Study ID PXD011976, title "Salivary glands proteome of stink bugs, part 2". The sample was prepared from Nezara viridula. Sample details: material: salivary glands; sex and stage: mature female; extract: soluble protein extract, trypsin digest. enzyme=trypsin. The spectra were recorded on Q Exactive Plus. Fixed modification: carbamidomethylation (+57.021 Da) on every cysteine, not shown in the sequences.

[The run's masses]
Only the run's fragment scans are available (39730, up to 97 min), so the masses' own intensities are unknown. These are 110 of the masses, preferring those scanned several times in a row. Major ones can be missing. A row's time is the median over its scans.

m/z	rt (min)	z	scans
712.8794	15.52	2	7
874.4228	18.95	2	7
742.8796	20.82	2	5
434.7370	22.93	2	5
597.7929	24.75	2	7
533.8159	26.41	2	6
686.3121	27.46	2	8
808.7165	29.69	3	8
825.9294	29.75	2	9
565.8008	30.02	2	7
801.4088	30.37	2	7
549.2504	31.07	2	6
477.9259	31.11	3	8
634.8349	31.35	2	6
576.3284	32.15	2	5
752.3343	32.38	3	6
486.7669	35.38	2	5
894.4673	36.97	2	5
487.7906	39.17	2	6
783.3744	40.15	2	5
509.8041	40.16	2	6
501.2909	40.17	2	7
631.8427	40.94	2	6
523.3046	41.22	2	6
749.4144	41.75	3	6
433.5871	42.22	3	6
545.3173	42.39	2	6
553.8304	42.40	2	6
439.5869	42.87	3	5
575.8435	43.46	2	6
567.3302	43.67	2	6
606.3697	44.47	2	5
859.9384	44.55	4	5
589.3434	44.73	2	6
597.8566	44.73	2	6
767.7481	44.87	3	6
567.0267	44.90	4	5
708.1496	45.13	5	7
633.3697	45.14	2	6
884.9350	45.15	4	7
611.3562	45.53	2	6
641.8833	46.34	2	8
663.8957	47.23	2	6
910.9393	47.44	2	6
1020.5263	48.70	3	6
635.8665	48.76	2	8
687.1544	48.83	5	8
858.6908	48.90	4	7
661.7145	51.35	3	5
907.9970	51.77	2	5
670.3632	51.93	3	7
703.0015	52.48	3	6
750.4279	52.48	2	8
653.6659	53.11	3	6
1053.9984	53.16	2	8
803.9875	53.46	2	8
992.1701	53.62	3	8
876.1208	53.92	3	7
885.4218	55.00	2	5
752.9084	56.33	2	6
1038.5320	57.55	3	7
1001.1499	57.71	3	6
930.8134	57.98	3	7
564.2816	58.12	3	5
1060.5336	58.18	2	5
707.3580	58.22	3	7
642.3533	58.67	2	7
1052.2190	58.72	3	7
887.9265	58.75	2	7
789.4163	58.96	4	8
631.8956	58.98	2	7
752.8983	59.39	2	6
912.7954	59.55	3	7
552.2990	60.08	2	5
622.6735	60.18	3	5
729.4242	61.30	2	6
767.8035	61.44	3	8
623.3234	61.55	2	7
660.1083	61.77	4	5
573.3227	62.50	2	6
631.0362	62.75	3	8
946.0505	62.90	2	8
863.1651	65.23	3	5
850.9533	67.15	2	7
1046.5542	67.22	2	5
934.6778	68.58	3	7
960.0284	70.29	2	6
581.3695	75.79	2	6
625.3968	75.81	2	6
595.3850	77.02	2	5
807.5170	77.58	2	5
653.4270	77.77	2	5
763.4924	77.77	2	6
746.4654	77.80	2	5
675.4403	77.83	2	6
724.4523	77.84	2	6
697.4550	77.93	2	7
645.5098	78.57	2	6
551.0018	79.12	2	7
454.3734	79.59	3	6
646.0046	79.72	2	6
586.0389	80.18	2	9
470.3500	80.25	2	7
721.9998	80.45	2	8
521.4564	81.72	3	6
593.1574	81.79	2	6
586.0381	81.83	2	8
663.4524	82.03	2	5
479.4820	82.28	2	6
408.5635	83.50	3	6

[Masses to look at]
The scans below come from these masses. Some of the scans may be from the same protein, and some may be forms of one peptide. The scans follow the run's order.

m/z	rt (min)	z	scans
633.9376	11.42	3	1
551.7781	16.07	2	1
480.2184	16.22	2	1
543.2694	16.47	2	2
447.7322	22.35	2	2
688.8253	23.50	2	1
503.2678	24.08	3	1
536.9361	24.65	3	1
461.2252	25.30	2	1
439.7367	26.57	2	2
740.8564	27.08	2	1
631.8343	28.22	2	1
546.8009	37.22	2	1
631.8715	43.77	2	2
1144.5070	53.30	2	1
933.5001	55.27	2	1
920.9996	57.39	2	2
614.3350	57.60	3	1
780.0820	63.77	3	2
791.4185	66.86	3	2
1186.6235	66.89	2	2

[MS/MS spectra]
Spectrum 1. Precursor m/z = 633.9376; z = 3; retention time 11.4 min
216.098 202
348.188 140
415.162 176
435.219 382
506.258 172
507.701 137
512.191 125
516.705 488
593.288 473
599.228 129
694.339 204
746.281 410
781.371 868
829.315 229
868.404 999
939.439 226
Best match: HSSSMSETNASSTSASSNK
Confidence: 99%
Other contenders: n/a
Protein: SH3 domain-containing protein (NEZAVI_LOCUS12659, A0A9P0HLP9)
Interpreted peaks: 348.188 -> y3, 435.219 -> y4, 506.258 -> y5, 593.288 -> y6, 694.339 -> y7, 781.371 -> y8, 868.404 -> y9, 939.439 -> y10, 746.281 -> b7, 516.705 -> b10²⁺, 512.191 -> b5-H2O, 599.228 -> b6-H2O, 829.315 -> b8-H2O, 415.162 -> b8-H2O²⁺, 507.701 -> b10-H2O²⁺, 216.098 -> int TN

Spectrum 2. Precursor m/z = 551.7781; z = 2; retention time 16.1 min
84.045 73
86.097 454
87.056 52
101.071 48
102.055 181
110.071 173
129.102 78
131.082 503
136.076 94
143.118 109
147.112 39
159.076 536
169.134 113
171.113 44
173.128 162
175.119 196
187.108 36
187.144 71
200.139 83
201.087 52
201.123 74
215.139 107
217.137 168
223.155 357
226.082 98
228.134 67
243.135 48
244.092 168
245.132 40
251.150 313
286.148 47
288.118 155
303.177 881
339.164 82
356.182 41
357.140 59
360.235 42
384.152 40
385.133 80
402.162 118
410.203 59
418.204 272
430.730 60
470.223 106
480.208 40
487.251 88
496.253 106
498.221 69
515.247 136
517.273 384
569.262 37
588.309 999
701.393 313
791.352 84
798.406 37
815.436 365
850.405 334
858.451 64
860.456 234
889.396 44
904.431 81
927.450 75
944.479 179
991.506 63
Best match: SAENLAVDQR
Confidence: 99%
Other contenders: n/a
Protein: Programmed cell death protein 4 (NEZAVI_LOCUS9859, A0A9P0HEV2)
Interpreted peaks: 175.119 -> y1, 303.177 -> y2, 418.204 -> y3, 517.273 -> y4, 588.309 -> y5, 701.393 -> y6, 815.436 -> y7, 944.479 -> y8, 159.076 -> b2, 288.118 -> b3, 402.162 -> b4, 515.247 -> b5, 286.148 -> y2-NH3, 798.406 -> y7-NH3, 927.450 -> y8-NH3, 384.152 -> b4-H2O, 385.133 -> b4-NH3, 498.221 -> b5-NH3, 131.082 -> a2, 487.251 -> a5, 143.118 -> int AV-CO, 171.113 -> int AV, 200.139 -> int NL-CO, 201.087 -> int AE, 226.082 -> int EN-H2O, 228.134 -> int NL, 244.092 -> int EN, 84.045 -> imm. E-H2O, 86.097 -> imm. L/I, 87.056 -> imm. N, 101.071 -> imm. Q, 102.055 -> imm. E

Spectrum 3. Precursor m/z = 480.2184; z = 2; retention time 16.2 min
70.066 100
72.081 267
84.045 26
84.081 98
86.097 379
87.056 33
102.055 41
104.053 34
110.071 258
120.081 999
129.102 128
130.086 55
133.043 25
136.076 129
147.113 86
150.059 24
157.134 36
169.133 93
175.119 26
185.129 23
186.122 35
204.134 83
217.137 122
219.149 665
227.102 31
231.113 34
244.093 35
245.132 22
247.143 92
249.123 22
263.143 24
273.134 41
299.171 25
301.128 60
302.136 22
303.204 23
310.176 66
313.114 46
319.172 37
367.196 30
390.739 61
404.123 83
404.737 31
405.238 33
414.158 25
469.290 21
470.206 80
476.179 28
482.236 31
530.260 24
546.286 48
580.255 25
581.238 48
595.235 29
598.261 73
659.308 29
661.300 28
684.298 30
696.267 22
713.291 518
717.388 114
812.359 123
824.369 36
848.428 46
Best match: FVDQCYK
Confidence: 99%
Other contenders: n/a
Protein: Programmed cell death protein 4 (NEZAVI_LOCUS9859, A0A9P0HEV2)
Interpreted peaks: 147.113 -> y1, 310.176 -> y2, 470.206 -> y3, 598.261 -> y4, 713.291 -> y5, 812.359 -> y6, 247.143 -> b2, 129.102 -> y1-H2O, 130.086 -> y1-NH3, 580.255 -> y4-H2O, 581.238 -> y4-NH3, 696.267 -> y5-NH3, 219.149 -> a2, 244.093 -> int DQ, 404.123 -> int DQC, 72.081 -> imm. V, 84.045 -> imm. Q-NH3, 84.081 -> imm. K-NH3, 120.081 -> imm. F, 133.043 -> imm. C(cam), 136.076 -> imm. Y
Probably mixed in: HYMYYGK (2+), giving 204.134 -> y2, 301.128 -> b2, 367.196 -> y3, 530.260 -> y4, 595.235 -> b4, 661.300 -> y5, 824.369 -> y6

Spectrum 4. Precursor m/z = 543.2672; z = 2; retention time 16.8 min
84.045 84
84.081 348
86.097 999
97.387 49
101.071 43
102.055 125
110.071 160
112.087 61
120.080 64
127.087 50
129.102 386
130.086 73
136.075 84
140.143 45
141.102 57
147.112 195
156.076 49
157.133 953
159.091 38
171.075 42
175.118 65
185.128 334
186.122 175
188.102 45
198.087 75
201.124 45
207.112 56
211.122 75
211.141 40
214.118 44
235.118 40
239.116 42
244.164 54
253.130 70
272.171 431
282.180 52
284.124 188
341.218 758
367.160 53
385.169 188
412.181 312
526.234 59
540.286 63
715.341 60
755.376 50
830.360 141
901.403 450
Best match: AIADDCVPPK
Confidence: 99%
Other contenders: n/a
Protein: Programmed cell death protein 4 (NEZAVI_LOCUS9859, A0A9P0HEV2)
Interpreted peaks: 147.112 -> y1, 244.164 -> y2, 341.218 -> y3, 715.341 -> y6, 830.360 -> y7, 901.403 -> y8, 185.128 -> b2, 129.102 -> y1-H2O, 130.086 -> y1-NH3, 157.133 -> a2, 84.081 -> imm. K-NH3, 86.097 -> imm. L/I

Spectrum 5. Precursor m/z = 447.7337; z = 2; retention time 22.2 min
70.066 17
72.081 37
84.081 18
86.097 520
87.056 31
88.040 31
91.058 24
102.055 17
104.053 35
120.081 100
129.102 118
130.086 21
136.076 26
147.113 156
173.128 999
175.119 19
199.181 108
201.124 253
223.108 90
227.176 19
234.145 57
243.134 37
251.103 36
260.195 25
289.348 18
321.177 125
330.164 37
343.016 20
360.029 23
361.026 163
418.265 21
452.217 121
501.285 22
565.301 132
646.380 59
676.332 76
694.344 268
Best match: SLEIMSSK
Confidence: 99%
Other contenders: n/a
Protein: Valine--tRNA ligase (NEZAVI_LOCUS2904, A0A9P0H341)
Interpreted peaks: 147.113 -> y1, 234.145 -> y2, 321.177 -> y3, 452.217 -> y4, 565.301 -> y5, 694.344 -> y6, 201.124 -> b2, 330.164 -> b3, 129.102 -> y1-H2O, 130.086 -> y1-NH3, 676.332 -> y6-H2O, 173.128 -> a2, 243.134 -> int LE, 84.081 -> imm. K-NH3, 86.097 -> imm. L/I, 102.055 -> imm. E, 104.053 -> imm. M

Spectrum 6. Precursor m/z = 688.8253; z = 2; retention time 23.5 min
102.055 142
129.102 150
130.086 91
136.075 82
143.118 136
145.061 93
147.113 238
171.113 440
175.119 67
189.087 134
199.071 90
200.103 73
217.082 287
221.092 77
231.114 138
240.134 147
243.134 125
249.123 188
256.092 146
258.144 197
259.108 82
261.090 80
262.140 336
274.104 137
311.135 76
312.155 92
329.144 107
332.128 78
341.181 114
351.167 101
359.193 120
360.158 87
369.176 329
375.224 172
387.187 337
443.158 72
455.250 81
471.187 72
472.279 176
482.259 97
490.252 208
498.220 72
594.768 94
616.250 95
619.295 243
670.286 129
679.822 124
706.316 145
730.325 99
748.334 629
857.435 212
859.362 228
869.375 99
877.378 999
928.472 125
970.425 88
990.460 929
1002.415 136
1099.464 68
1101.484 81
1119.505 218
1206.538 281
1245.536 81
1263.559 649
Best match: LGSELEEEDIDK
Confidence: 99%
Other contenders: n/a
Protein: Programmed cell death protein 4 (NEZAVI_LOCUS9859, A0A9P0HEV2)
Interpreted peaks: 147.113 -> y1, 262.140 -> y2, 375.224 -> y3, 490.252 -> y4, 619.295 -> y5, 748.334 -> y6, 877.378 -> y7, 990.460 -> y8, 1119.505 -> y9, 1206.538 -> y10, 1263.559 -> y11, 171.113 -> b2, 258.144 -> b3, 387.187 -> b4, 129.102 -> y1-H2O, 130.086 -> y1-NH3, 730.325 -> y6-H2O, 859.362 -> y7-H2O, 594.768 -> y10-H2O²⁺, 240.134 -> b3-H2O, 369.176 -> b4-H2O, 482.259 -> b5-H2O, 143.118 -> a2, 359.193 -> a4, 679.822 -> p-H2O²⁺, 145.061 -> int GS, 189.087 -> int SE-CO, 199.071 -> int SE-H2O, 217.082 -> int SE, 243.134 -> int EL, 256.092 -> int GSE-H2O, 274.104 -> int GSE, 102.055 -> imm. E

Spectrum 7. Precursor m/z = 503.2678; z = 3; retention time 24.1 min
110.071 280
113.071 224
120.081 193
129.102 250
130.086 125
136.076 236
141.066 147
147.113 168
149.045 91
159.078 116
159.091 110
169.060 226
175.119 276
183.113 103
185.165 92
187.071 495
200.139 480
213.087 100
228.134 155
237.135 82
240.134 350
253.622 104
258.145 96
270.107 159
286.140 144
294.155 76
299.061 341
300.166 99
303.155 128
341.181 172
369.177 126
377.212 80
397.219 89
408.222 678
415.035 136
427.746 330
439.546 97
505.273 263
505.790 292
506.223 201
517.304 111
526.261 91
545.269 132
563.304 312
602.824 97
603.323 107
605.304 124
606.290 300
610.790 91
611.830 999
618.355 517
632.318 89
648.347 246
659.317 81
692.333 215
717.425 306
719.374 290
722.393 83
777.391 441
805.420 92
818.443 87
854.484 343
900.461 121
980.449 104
Best match: EGVPN[+0.9840]GVHVIQTTR
Confidence: 90%
Other contenders: n/a
Protein: Programmed cell death protein 4 (NEZAVI_LOCUS9859, A0A9P0HEV2)
Interpreted peaks: 175.119 -> y1, 377.212 -> y3, 505.273 -> y4, 618.355 -> y5, 717.425 -> y6, 854.484 -> y7, 427.746 -> y7²⁺, 505.790 -> y9²⁺, 563.304 -> y10²⁺, 611.830 -> y11²⁺, 408.222 -> y11³⁺, 187.071 -> b2, 286.140 -> b3, 602.824 -> y11-H2O²⁺, 603.323 -> y11-NH3²⁺, 169.060 -> b2-H2O, 159.078 -> a2, 258.145 -> a3, 270.107 -> int PN[+0.9840]G, 294.155 -> int GVH, 369.177 -> int GVPN[+0.9840], 605.304 -> int PN[+0.9840]GVHV, 110.071 -> imm. H

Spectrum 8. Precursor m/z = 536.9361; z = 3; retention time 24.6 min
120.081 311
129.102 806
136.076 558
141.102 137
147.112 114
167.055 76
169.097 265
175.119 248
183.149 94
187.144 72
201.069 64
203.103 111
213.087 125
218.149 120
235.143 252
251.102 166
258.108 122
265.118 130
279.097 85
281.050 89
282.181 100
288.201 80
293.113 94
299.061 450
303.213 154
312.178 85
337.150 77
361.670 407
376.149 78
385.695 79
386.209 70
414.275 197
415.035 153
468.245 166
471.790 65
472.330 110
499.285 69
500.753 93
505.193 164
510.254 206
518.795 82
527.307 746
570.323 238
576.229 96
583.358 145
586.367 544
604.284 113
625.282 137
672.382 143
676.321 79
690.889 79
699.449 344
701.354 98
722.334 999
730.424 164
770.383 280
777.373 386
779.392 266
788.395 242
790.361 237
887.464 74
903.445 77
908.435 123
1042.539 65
Best match: KLEQAMSVPDYEAK
Confidence: 99%
Other contenders: n/a
Protein: Valine--tRNA ligase (NEZAVI_LOCUS2904, A0A9P0H341)
Interpreted peaks: 147.112 -> y1, 218.149 -> y2, 510.254 -> y4, 625.282 -> y5, 722.334 -> y6, 361.670 -> y6²⁺, 908.435 -> y8, 499.285 -> b4, 570.323 -> b5, 788.395 -> b7, 887.464 -> b8, 129.102 -> y1-H2O, 770.383 -> b7-H2O, 385.695 -> b7-H2O²⁺, 376.149 -> int PDY, 505.193 -> int PDYE, 576.229 -> int PDYEA, 136.076 -> imm. Y

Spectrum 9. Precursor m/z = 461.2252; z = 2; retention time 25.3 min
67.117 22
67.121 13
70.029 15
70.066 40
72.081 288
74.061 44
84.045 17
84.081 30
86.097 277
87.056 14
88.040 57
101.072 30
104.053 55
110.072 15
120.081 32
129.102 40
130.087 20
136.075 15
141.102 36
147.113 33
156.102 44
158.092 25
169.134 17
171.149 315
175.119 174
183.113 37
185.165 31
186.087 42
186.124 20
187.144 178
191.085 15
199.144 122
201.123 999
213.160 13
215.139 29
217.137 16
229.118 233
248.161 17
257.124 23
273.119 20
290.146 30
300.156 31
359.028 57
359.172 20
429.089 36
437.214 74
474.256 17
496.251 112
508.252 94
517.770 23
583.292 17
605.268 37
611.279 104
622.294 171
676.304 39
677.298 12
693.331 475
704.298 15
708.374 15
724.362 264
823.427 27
Best match: DIANAFDR
Confidence: 99%
Other contenders: n/a
Protein: Programmed cell death protein 4 (NEZAVI_LOCUS9859, A0A9P0HEV2)
Interpreted peaks: 175.119 -> y1, 290.146 -> y2, 437.214 -> y3, 508.252 -> y4, 622.294 -> y5, 693.331 -> y6, 229.118 -> b2, 300.156 -> b3, 158.092 -> y1-NH3, 273.119 -> y2-NH3, 605.268 -> y5-NH3, 676.304 -> y6-NH3, 88.040 -> a1, 201.123 -> a2, 186.087 -> int AN, 257.124 -> int ANA, 86.097 -> imm. L/I, 87.056 -> imm. N, 120.081 -> imm. F
Probably mixed in: VVLDSSFR (2+), giving 199.144 -> b2, 496.251 -> y4, 611.279 -> y5, 724.362 -> y6, 823.427 -> y7

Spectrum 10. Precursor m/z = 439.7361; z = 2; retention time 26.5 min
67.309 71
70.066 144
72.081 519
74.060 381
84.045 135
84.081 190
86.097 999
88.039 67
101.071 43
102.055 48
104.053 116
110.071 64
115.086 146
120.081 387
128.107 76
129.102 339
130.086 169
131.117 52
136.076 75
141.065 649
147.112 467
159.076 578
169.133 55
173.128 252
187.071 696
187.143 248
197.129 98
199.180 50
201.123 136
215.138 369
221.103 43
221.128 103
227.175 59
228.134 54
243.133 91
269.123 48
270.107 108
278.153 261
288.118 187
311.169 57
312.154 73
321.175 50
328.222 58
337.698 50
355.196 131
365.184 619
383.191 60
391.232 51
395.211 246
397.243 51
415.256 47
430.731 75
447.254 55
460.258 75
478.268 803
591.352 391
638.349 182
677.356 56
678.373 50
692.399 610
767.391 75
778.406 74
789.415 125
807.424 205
Best match: ADTLLSMK
Confidence: 99%
Other contenders: n/a
Protein: Programmed cell death protein 4 (NEZAVI_LOCUS9859, A0A9P0HEV2)
Interpreted peaks: 147.112 -> y1, 278.153 -> y2, 365.184 -> y3, 478.268 -> y4, 591.352 -> y5, 692.399 -> y6, 807.424 -> y7, 187.071 -> b2, 288.118 -> b3, 129.102 -> y1-H2O, 130.086 -> y1-NH3, 460.258 -> y4-H2O, 337.698 -> y6-H2O²⁺, 789.415 -> y7-H2O, 395.211 -> y7-H2O²⁺, 270.107 -> b3-H2O, 383.191 -> b4-H2O, 159.076 -> a2, 430.731 -> p-H2O²⁺, 173.128 -> int LS-CO, 187.143 -> int TL-CO, 197.129 -> int TL-H2O, 199.180 -> int LL-CO, 201.123 -> int LS, 215.138 -> int TL, 227.175 -> int LL, 328.222 -> int TLL, 415.256 -> int TLLS, 74.060 -> imm. T, 84.081 -> imm. K-NH3, 86.097 -> imm. L/I, 88.039 -> imm. D, 104.053 -> imm. M

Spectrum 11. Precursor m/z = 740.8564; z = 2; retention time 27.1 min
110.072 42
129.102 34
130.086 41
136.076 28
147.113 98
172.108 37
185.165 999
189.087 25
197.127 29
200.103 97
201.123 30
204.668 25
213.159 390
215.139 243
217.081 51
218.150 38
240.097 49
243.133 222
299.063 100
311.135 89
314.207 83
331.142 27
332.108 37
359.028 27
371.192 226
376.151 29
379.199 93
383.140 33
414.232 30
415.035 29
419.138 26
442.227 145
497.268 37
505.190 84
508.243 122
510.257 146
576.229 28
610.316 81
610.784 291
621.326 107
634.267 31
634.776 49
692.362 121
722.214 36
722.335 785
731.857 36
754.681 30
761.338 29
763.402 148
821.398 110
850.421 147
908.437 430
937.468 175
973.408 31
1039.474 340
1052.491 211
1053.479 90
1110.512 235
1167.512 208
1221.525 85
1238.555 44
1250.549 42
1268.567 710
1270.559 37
Relative to scan 8, the neutral mass is about 128.09 Da lighter. The peaks in common include that scan's y1, y2, y4, y6 and y8. Moved by the same mass: scan 8's b4 to 371.192 (b3 here), b5 to 442.227 (b4 here).
Best match: LEQAMSVPDYEAK
Confidence: 99%
Other contenders: n/a
Protein: Valine--tRNA ligase (NEZAVI_LOCUS2904, A0A9P0H341)
Interpreted peaks: 147.113 -> y1, 218.150 -> y2, 510.257 -> y4, 722.335 -> y6, 821.398 -> y7, 908.437 -> y8, 1039.474 -> y9, 1110.512 -> y10, 243.133 -> b2, 371.192 -> b3, 442.227 -> b4, 129.102 -> y1-H2O, 130.086 -> y1-NH3, 201.123 -> y2-NH3, 610.784 -> y11-H2O²⁺, 215.139 -> a2, 414.232 -> a4, 172.108 -> int QA-CO, 197.127 -> int VP, 200.103 -> int QA, 331.142 -> int QAM, 376.151 -> int PDY, 505.190 -> int PDYE, 576.229 -> int PDYEA, 136.076 -> imm. Y

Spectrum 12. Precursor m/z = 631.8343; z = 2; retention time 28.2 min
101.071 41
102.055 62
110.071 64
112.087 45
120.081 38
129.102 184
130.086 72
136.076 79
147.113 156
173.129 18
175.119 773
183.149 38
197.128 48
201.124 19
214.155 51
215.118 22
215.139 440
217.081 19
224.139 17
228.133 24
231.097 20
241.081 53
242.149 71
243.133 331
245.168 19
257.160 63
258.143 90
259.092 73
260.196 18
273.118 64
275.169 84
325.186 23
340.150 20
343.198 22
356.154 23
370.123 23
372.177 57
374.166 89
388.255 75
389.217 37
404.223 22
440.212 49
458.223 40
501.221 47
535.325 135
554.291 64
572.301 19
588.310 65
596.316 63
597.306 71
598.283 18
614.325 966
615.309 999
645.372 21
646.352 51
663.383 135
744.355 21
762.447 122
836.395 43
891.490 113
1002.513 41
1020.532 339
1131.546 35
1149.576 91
Best match: IEEEVQFIQK
Confidence: 99%
Other contenders: n/a
Protein: Valine--tRNA ligase (NEZAVI_LOCUS2904, A0A9P0H341)
Interpreted peaks: 147.113 -> y1, 275.169 -> y2, 388.255 -> y3, 535.325 -> y4, 663.383 -> y5, 762.447 -> y6, 891.490 -> y7, 1020.532 -> y8, 1149.576 -> y9, 243.133 -> b2, 372.177 -> b3, 501.221 -> b4, 129.102 -> y1-H2O, 130.086 -> y1-NH3, 257.160 -> y2-H2O, 258.143 -> y2-NH3, 646.352 -> y5-NH3, 1002.513 -> y8-H2O, 215.139 -> a2, 389.217 -> int QFI, 101.071 -> imm. Q, 102.055 -> imm. E, 120.081 -> imm. F

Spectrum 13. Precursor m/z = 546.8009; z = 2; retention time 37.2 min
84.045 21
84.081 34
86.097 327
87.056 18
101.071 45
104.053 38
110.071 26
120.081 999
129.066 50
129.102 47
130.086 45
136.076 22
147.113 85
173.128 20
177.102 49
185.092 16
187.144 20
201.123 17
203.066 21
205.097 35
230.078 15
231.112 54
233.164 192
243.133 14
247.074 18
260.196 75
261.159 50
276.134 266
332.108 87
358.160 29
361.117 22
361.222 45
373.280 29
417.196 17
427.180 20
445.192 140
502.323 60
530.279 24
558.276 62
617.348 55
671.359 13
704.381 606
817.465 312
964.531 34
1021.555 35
Best match: AGFISDELIK
Confidence: 99%
Other contenders: n/a
Protein: Programmed cell death protein 4 (NEZAVI_LOCUS9859, A0A9P0HEV2)
Interpreted peaks: 147.113 -> y1, 260.196 -> y2, 373.280 -> y3, 502.323 -> y4, 617.348 -> y5, 704.381 -> y6, 817.465 -> y7, 964.531 -> y8, 1021.555 -> y9, 129.066 -> b2, 276.134 -> b3, 129.102 -> y1-H2O, 130.086 -> y1-NH3, 101.071 -> a2, 173.128 -> int IS-CO, 177.102 -> int GF-CO, 201.123 -> int IS, 203.066 -> int SD, 205.097 -> int GF, 233.164 -> int FI-CO, 243.133 -> int EL, 261.159 -> int FI, 332.108 -> int SDE, 358.160 -> int DEL, 445.192 -> int ISDE, 84.045 -> imm. E-H2O, 84.081 -> imm. K-NH3, 86.097 -> imm. L/I, 120.081 -> imm. F

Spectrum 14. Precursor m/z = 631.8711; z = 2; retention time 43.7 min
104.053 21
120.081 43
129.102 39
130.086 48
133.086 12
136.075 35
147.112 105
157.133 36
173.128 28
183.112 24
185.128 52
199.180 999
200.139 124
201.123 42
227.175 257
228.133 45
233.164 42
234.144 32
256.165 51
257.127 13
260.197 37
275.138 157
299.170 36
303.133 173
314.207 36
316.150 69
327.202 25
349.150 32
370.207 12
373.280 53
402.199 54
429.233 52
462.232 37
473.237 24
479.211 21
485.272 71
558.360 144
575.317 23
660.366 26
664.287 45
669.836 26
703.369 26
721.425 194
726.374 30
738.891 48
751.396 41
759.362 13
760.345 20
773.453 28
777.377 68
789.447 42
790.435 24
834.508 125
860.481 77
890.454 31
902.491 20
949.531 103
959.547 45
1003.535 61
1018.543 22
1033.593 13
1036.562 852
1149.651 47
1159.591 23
Best match: LISDLYGQLIK
Confidence: 99%
Other contenders: n/a
Protein: Programmed cell death protein 4 (NEZAVI_LOCUS9859, A0A9P0HEV2)
Interpreted peaks: 147.112 -> y1, 260.197 -> y2, 373.280 -> y3, 558.360 -> y5, 721.425 -> y6, 834.508 -> y7, 949.531 -> y8, 1036.562 -> y9, 1149.651 -> y10, 227.175 -> b2, 314.207 -> b3, 429.233 -> b4, 890.454 -> b8, 1003.535 -> b9, 129.102 -> y1-H2O, 130.086 -> y1-NH3, 199.180 -> a2, 173.128 -> int IS-CO, 183.112 -> int IS-H2O, 201.123 -> int IS, 299.170 -> int GQL, 316.150 -> int ISD, 349.150 -> int YGQ, 462.232 -> int LYGQ, 479.211 -> int SDLY, 136.075 -> imm. Y

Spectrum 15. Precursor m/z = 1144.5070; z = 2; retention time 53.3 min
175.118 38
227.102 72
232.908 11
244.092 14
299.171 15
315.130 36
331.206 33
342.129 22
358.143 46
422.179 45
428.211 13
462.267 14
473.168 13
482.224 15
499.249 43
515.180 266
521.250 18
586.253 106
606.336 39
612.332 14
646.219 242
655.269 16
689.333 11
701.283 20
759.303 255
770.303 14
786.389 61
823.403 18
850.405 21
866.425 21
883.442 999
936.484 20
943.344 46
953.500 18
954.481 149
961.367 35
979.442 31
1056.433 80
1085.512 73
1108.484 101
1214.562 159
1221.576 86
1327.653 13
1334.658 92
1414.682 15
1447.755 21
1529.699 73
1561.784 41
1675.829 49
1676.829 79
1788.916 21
Best match: [+42.0106]-MDPEMIDSIEMAPPPAVCSR
Confidence: 99%
Other contenders: n/a
Protein: Programmed cell death protein 4 (NEZAVI_LOCUS9859, A0A9P0HEV2)
Interpreted peaks: 175.118 -> y1, 422.179 -> y3, 521.250 -> y4, 689.333 -> y6, 786.389 -> y7, 883.442 -> y8, 954.481 -> y9, 1085.512 -> y10, 1214.562 -> y11, 1327.653 -> y12, 1414.682 -> y13, 1529.699 -> y14, 515.180 -> b4, 646.219 -> b5, 759.303 -> b6, 961.367 -> b8, 866.425 -> y8-NH3, 936.484 -> y9-H2O, 943.344 -> b8-H2O, 1056.433 -> b9-H2O, 358.143 -> a3, 227.102 -> int PE, 342.129 -> int DPE, 462.267 -> int PPPAV, 473.168 -> int DPEM, 586.253 -> int PEMID
Probably mixed in: AINEALNNLLIEEEDFQGVR (2+), giving 299.171 -> b3, 331.206 -> y3, 428.211 -> b4, 499.249 -> b5, 606.336 -> y5, 612.332 -> b6, 850.405 -> y7, 953.500 -> b9, 979.442 -> y8, 1108.484 -> y9, 1221.576 -> y10, 1334.658 -> y11, 1561.784 -> y13, 1675.829 -> y14, 1788.916 -> y15

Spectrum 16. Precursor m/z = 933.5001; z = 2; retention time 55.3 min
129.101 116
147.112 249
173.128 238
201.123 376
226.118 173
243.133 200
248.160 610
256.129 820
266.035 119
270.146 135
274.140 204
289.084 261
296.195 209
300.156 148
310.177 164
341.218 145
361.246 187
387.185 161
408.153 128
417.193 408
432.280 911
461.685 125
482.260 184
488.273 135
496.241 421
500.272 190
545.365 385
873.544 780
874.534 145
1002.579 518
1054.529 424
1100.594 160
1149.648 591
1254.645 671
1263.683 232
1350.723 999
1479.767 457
Best match: VSSLESNFESQIIALTK
Confidence: 99%
Other contenders: n/a
Protein: SH3 domain-containing protein (NEZAVI_LOCUS12659, A0A9P0HLP9)
Interpreted peaks: 147.112 -> y1, 248.160 -> y2, 361.246 -> y3, 432.280 -> y4, 545.365 -> y5, 873.544 -> y8, 1002.579 -> y9, 1149.648 -> y10, 1263.683 -> y11, 1350.723 -> y12, 1479.767 -> y13, 274.140 -> b3, 129.101 -> y1-H2O, 256.129 -> b3-H2O, 173.128 -> int SL-CO, 201.123 -> int SL, 243.133 -> int LE

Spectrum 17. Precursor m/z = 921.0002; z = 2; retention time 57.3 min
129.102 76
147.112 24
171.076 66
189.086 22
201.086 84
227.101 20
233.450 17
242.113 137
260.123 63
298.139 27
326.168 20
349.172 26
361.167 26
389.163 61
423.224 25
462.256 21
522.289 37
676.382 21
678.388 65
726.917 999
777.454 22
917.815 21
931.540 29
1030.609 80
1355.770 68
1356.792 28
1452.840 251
Best match: STAEPPEVVAAILTISDK
Confidence: 99%
Other contenders: n/a
Protein: Valine--tRNA ligase (NEZAVI_LOCUS2904, A0A9P0H341)
Interpreted peaks: 147.112 -> y1, 349.172 -> y3, 462.256 -> y4, 676.382 -> y6, 931.540 -> y9, 1030.609 -> y10, 1355.770 -> y13, 678.388 -> y13²⁺, 726.917 -> y14²⁺, 189.086 -> b2, 260.123 -> b3, 389.163 -> b4, 129.102 -> y1-H2O, 171.076 -> b2-H2O, 242.113 -> b3-H2O, 361.167 -> a4, 201.086 -> int AE, 227.101 -> int EP, 298.139 -> int AEP, 326.168 -> int PEV, 423.224 -> int PPEV, 522.289 -> int PPEVV

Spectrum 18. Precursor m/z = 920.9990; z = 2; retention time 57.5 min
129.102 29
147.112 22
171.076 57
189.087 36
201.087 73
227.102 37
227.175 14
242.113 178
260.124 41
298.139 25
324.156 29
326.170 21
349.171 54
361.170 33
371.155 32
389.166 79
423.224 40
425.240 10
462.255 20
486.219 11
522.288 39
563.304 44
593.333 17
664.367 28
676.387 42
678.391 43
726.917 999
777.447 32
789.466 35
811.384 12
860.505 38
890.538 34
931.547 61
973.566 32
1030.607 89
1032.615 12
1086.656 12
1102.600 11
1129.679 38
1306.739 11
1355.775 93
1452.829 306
Same precursor as scan 17 and at about the same time. Shared peaks include scan 17's y3, y4, y6, y9, y10, y13, y13²⁺ and y14²⁺.
Best match: STAEPPEVVAAILTISDK
Confidence: 99%
Other contenders: n/a
Protein: Valine--tRNA ligase (NEZAVI_LOCUS2904, A0A9P0H341)
Interpreted peaks: 147.112 -> y1, 349.171 -> y3, 462.255 -> y4, 563.304 -> y5, 676.387 -> y6, 789.466 -> y7, 860.505 -> y8, 931.547 -> y9, 1030.607 -> y10, 1129.679 -> y11, 1355.775 -> y13, 678.391 -> y13²⁺, 1452.829 -> y14, 726.917 -> y14²⁺, 189.087 -> b2, 260.124 -> b3, 389.166 -> b4, 486.219 -> b5, 811.384 -> b8, 129.102 -> y1-H2O, 171.076 -> b2-H2O, 242.113 -> b3-H2O, 371.155 -> b4-H2O, 361.170 -> a4, 201.087 -> int AE, 227.102 -> int EP, 227.175 -> int IL, 298.139 -> int AEP, 324.156 -> int EPP, 326.170 -> int PEV, 423.224 -> int PPEV, 425.240 -> int PEVV, 522.288 -> int PPEVV

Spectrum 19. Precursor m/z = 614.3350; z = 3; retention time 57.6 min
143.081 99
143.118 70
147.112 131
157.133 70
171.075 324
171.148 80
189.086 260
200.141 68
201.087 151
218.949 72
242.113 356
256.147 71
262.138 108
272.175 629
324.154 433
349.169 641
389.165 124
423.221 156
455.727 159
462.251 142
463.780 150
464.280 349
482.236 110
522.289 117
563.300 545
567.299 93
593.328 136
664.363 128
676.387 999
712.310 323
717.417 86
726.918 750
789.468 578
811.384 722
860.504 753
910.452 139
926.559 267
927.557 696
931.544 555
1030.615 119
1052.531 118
The same neutral mass as scan 18, at another charge and at about the same time. Recurring here: scan 18's y4, y5, y6, y7, y8, y9, y10 and y14²⁺.
Best match: STAEPPEVVAAILTISDK
Confidence: 99%
Other contenders: n/a
Protein: Valine--tRNA ligase (NEZAVI_LOCUS2904, A0A9P0H341)
Interpreted peaks: 147.112 -> y1, 262.138 -> y2, 349.169 -> y3, 462.251 -> y4, 563.300 -> y5, 676.387 -> y6, 789.468 -> y7, 860.504 -> y8, 931.544 -> y9, 1030.615 -> y10, 726.918 -> y14²⁺, 189.086 -> b2, 389.165 -> b4, 712.310 -> b7, 811.384 -> b8, 910.452 -> b9, 1052.531 -> b11, 171.075 -> b2-H2O, 242.113 -> b3-H2O, 143.081 -> int AA, 201.087 -> int AE, 324.154 -> int EPP, 423.221 -> int PPEV, 522.289 -> int PPEVV, 593.328 -> int PPEVVA

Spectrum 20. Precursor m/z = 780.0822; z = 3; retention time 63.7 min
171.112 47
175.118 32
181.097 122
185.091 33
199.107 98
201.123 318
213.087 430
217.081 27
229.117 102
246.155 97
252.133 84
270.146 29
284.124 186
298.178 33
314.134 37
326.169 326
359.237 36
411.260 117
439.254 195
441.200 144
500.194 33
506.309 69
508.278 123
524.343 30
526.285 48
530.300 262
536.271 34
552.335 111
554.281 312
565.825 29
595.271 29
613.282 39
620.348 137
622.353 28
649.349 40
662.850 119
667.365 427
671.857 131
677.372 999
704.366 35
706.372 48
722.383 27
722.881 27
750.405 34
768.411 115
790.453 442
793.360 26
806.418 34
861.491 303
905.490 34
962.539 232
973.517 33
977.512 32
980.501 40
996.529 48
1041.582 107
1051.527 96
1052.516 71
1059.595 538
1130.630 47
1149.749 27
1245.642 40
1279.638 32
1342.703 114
Best match: DLPDLILDTPDAPTALGNFLAR
Confidence: 99%
Other contenders: n/a
Protein: Programmed cell death protein 4 (NEZAVI_LOCUS9859, A0A9P0HEV2)
Interpreted peaks: 175.118 -> y1, 246.155 -> y2, 359.237 -> y3, 506.309 -> y4, 620.348 -> y5, 677.372 -> y6, 790.453 -> y7, 861.491 -> y8, 962.539 -> y9, 1059.595 -> y10, 530.300 -> y10²⁺, 1130.630 -> y11, 565.825 -> y11²⁺, 1245.642 -> y12, 1342.703 -> y13, 671.857 -> y13²⁺, 722.383 -> y14²⁺, 229.117 -> b2, 326.169 -> b3, 441.200 -> b4, 554.281 -> b5, 667.365 -> b6, 996.529 -> b9, 1279.638 -> b12, 1041.582 -> y10-H2O, 662.850 -> y13-H2O²⁺, 536.271 -> b5-H2O, 649.349 -> b6-H2O, 201.123 -> a2, 298.178 -> a3, 526.285 -> a5, 171.112 -> int LG, 181.097 -> int TP-H2O, 185.091 -> int PD-CO, 199.107 -> int TP, 213.087 -> int PD, 217.081 -> int DT, 252.133 -> int APT-H2O, 270.146 -> int APT, 284.124 -> int PDA, 314.134 -> int DTP, 439.254 -> int LPDL, 552.335 -> int PDLIL, 722.881 -> y14²⁺ iso1

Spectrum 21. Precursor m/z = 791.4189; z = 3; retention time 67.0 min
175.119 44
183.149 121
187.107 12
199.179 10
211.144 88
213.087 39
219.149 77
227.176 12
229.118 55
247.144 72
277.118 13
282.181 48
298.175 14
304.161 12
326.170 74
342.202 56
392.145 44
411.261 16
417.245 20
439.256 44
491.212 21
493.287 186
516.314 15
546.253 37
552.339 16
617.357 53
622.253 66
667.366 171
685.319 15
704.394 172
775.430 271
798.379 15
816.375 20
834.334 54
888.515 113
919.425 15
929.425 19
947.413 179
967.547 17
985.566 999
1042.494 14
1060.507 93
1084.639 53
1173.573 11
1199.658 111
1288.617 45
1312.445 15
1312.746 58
Best match: VFEDMPDIILDVPLASTVLER
Confidence: 99%
Other contenders: n/a
Protein: Programmed cell death protein 4 (NEZAVI_LOCUS9859, A0A9P0HEV2)
Interpreted peaks: 175.119 -> y1, 304.161 -> y2, 417.245 -> y3, 516.314 -> y4, 617.357 -> y5, 704.394 -> y6, 775.430 -> y7, 888.515 -> y8, 985.566 -> y9, 493.287 -> y9²⁺, 1084.639 -> y10, 1199.658 -> y11, 1312.746 -> y12, 247.144 -> b2, 491.212 -> b4, 622.253 -> b5, 834.334 -> b7, 947.413 -> b8, 1060.507 -> b9, 1288.617 -> b11, 1042.494 -> b9-H2O, 219.149 -> a2, 919.425 -> a8, 183.149 -> int PL-CO, 199.179 -> int II-CO, 211.144 -> int PL, 213.087 -> int PD, 227.176 -> int II, 229.118 -> int DI, 277.118 -> int FE, 282.181 -> int PLA, 326.170 -> int PDI, 342.202 -> int DII, 392.145 -> int FED, 439.256 -> int PDII, 552.339 -> int PDIIL, 667.366 -> int PDIILD

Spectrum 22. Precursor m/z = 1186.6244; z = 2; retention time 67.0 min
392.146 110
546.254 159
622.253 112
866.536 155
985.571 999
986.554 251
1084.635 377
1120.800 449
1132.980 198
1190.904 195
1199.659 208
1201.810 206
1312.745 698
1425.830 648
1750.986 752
Same neutral mass as scan 21, at another charge and at about the same time. Shared peaks include that scan's b5, y9, y10, y11 and y12.
Best match: VFEDMPDIILDVPLASTVLER
Confidence: 90%
Other contenders: n/a
Protein: Programmed cell death protein 4 (NEZAVI_LOCUS9859, A0A9P0HEV2)
Interpreted peaks: 985.571 -> y9, 1084.635 -> y10, 1199.659 -> y11, 1312.745 -> y12, 1425.830 -> y13, 1750.986 -> y16, 622.253 -> b5, 392.146 -> int FED

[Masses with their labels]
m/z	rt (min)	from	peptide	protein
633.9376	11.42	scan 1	HSSSMSETNASSTSASSNK	SH3 domain-containing protein (A0A9P0HLP9)
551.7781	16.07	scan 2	SAENLAVDQR	Programmed cell death protein 4 (A0A9P0HEV2)
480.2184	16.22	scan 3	FVDQCYK	Programmed cell death protein 4 (A0A9P0HEV2)
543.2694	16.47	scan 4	AIADDCVPPK	Programmed cell death protein 4 (A0A9P0HEV2)
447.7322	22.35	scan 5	SLEIMSSK	Valine--tRNA ligase (A0A9P0H341)
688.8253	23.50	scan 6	LGSELEEEDIDK	Programmed cell death protein 4 (A0A9P0HEV2)
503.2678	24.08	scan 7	EGVPN[+0.9840]GVHVIQTTR	Programmed cell death protein 4 (A0A9P0HEV2)
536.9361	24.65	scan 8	KLEQAMSVPDYEAK	Valine--tRNA ligase (A0A9P0H341)
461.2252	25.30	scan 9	DIANAFDR	Programmed cell death protein 4 (A0A9P0HEV2)
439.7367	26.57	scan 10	ADTLLSMK	Programmed cell death protein 4 (A0A9P0HEV2)
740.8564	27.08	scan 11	LEQAMSVPDYEAK	Valine--tRNA ligase (A0A9P0H341)
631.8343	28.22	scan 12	IEEEVQFIQK	Valine--tRNA ligase (A0A9P0H341)
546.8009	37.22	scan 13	AGFISDELIK	Programmed cell death protein 4 (A0A9P0HEV2)
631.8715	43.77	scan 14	LISDLYGQLIK	Programmed cell death protein 4 (A0A9P0HEV2)
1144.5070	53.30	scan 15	[+42.0106]-MDPEMIDSIEMAPPPAVCSR	Programmed cell death protein 4 (A0A9P0HEV2)
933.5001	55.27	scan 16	VSSLESNFESQIIALTK	SH3 domain-containing protein (A0A9P0HLP9)
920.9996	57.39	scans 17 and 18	STAEPPEVVAAILTISDK	Valine--tRNA ligase (A0A9P0H341)
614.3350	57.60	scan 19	STAEPPEVVAAILTISDK	Valine--tRNA ligase (A0A9P0H341)
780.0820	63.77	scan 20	DLPDLILDTPDAPTALGNFLAR	Programmed cell death protein 4 (A0A9P0HEV2)
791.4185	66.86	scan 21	VFEDMPDIILDVPLASTVLER	Programmed cell death protein 4 (A0A9P0HEV2)
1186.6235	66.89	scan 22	VFEDMPDIILDVPLASTVLER	Programmed cell death protein 4 (A0A9P0HEV2)

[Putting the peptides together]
- Scans 1 and 16: 2 peptides of SH3 domain-containing protein (NEZAVI_LOCUS12659, A0A9P0HLP9). These scans cover residues 345-363 and 595-611 of its 644 residues.
- Scans 2, 3, 4, 6, 7, 9, 10, 13, 14, 15, 20, 21 and 22: 12 peptides of Programmed cell death protein 4 (NEZAVI_LOCUS9859, A0A9P0HEV2). These scans cover residues 1-20, 26-35, 50-63, 94-105, 192-202, 205-212, 216-247, 268-275 and 378-415 of its 442 residues.
- Scans 5, 8, 11, 12, 17, 18 and 19: 5 peptides of Valine--tRNA ligase (NEZAVI_LOCUS2904, A0A9P0H341). These scans cover residues 963-972, 1025-1042, 1075-1088 and 1117-1124 of its 1125 residues.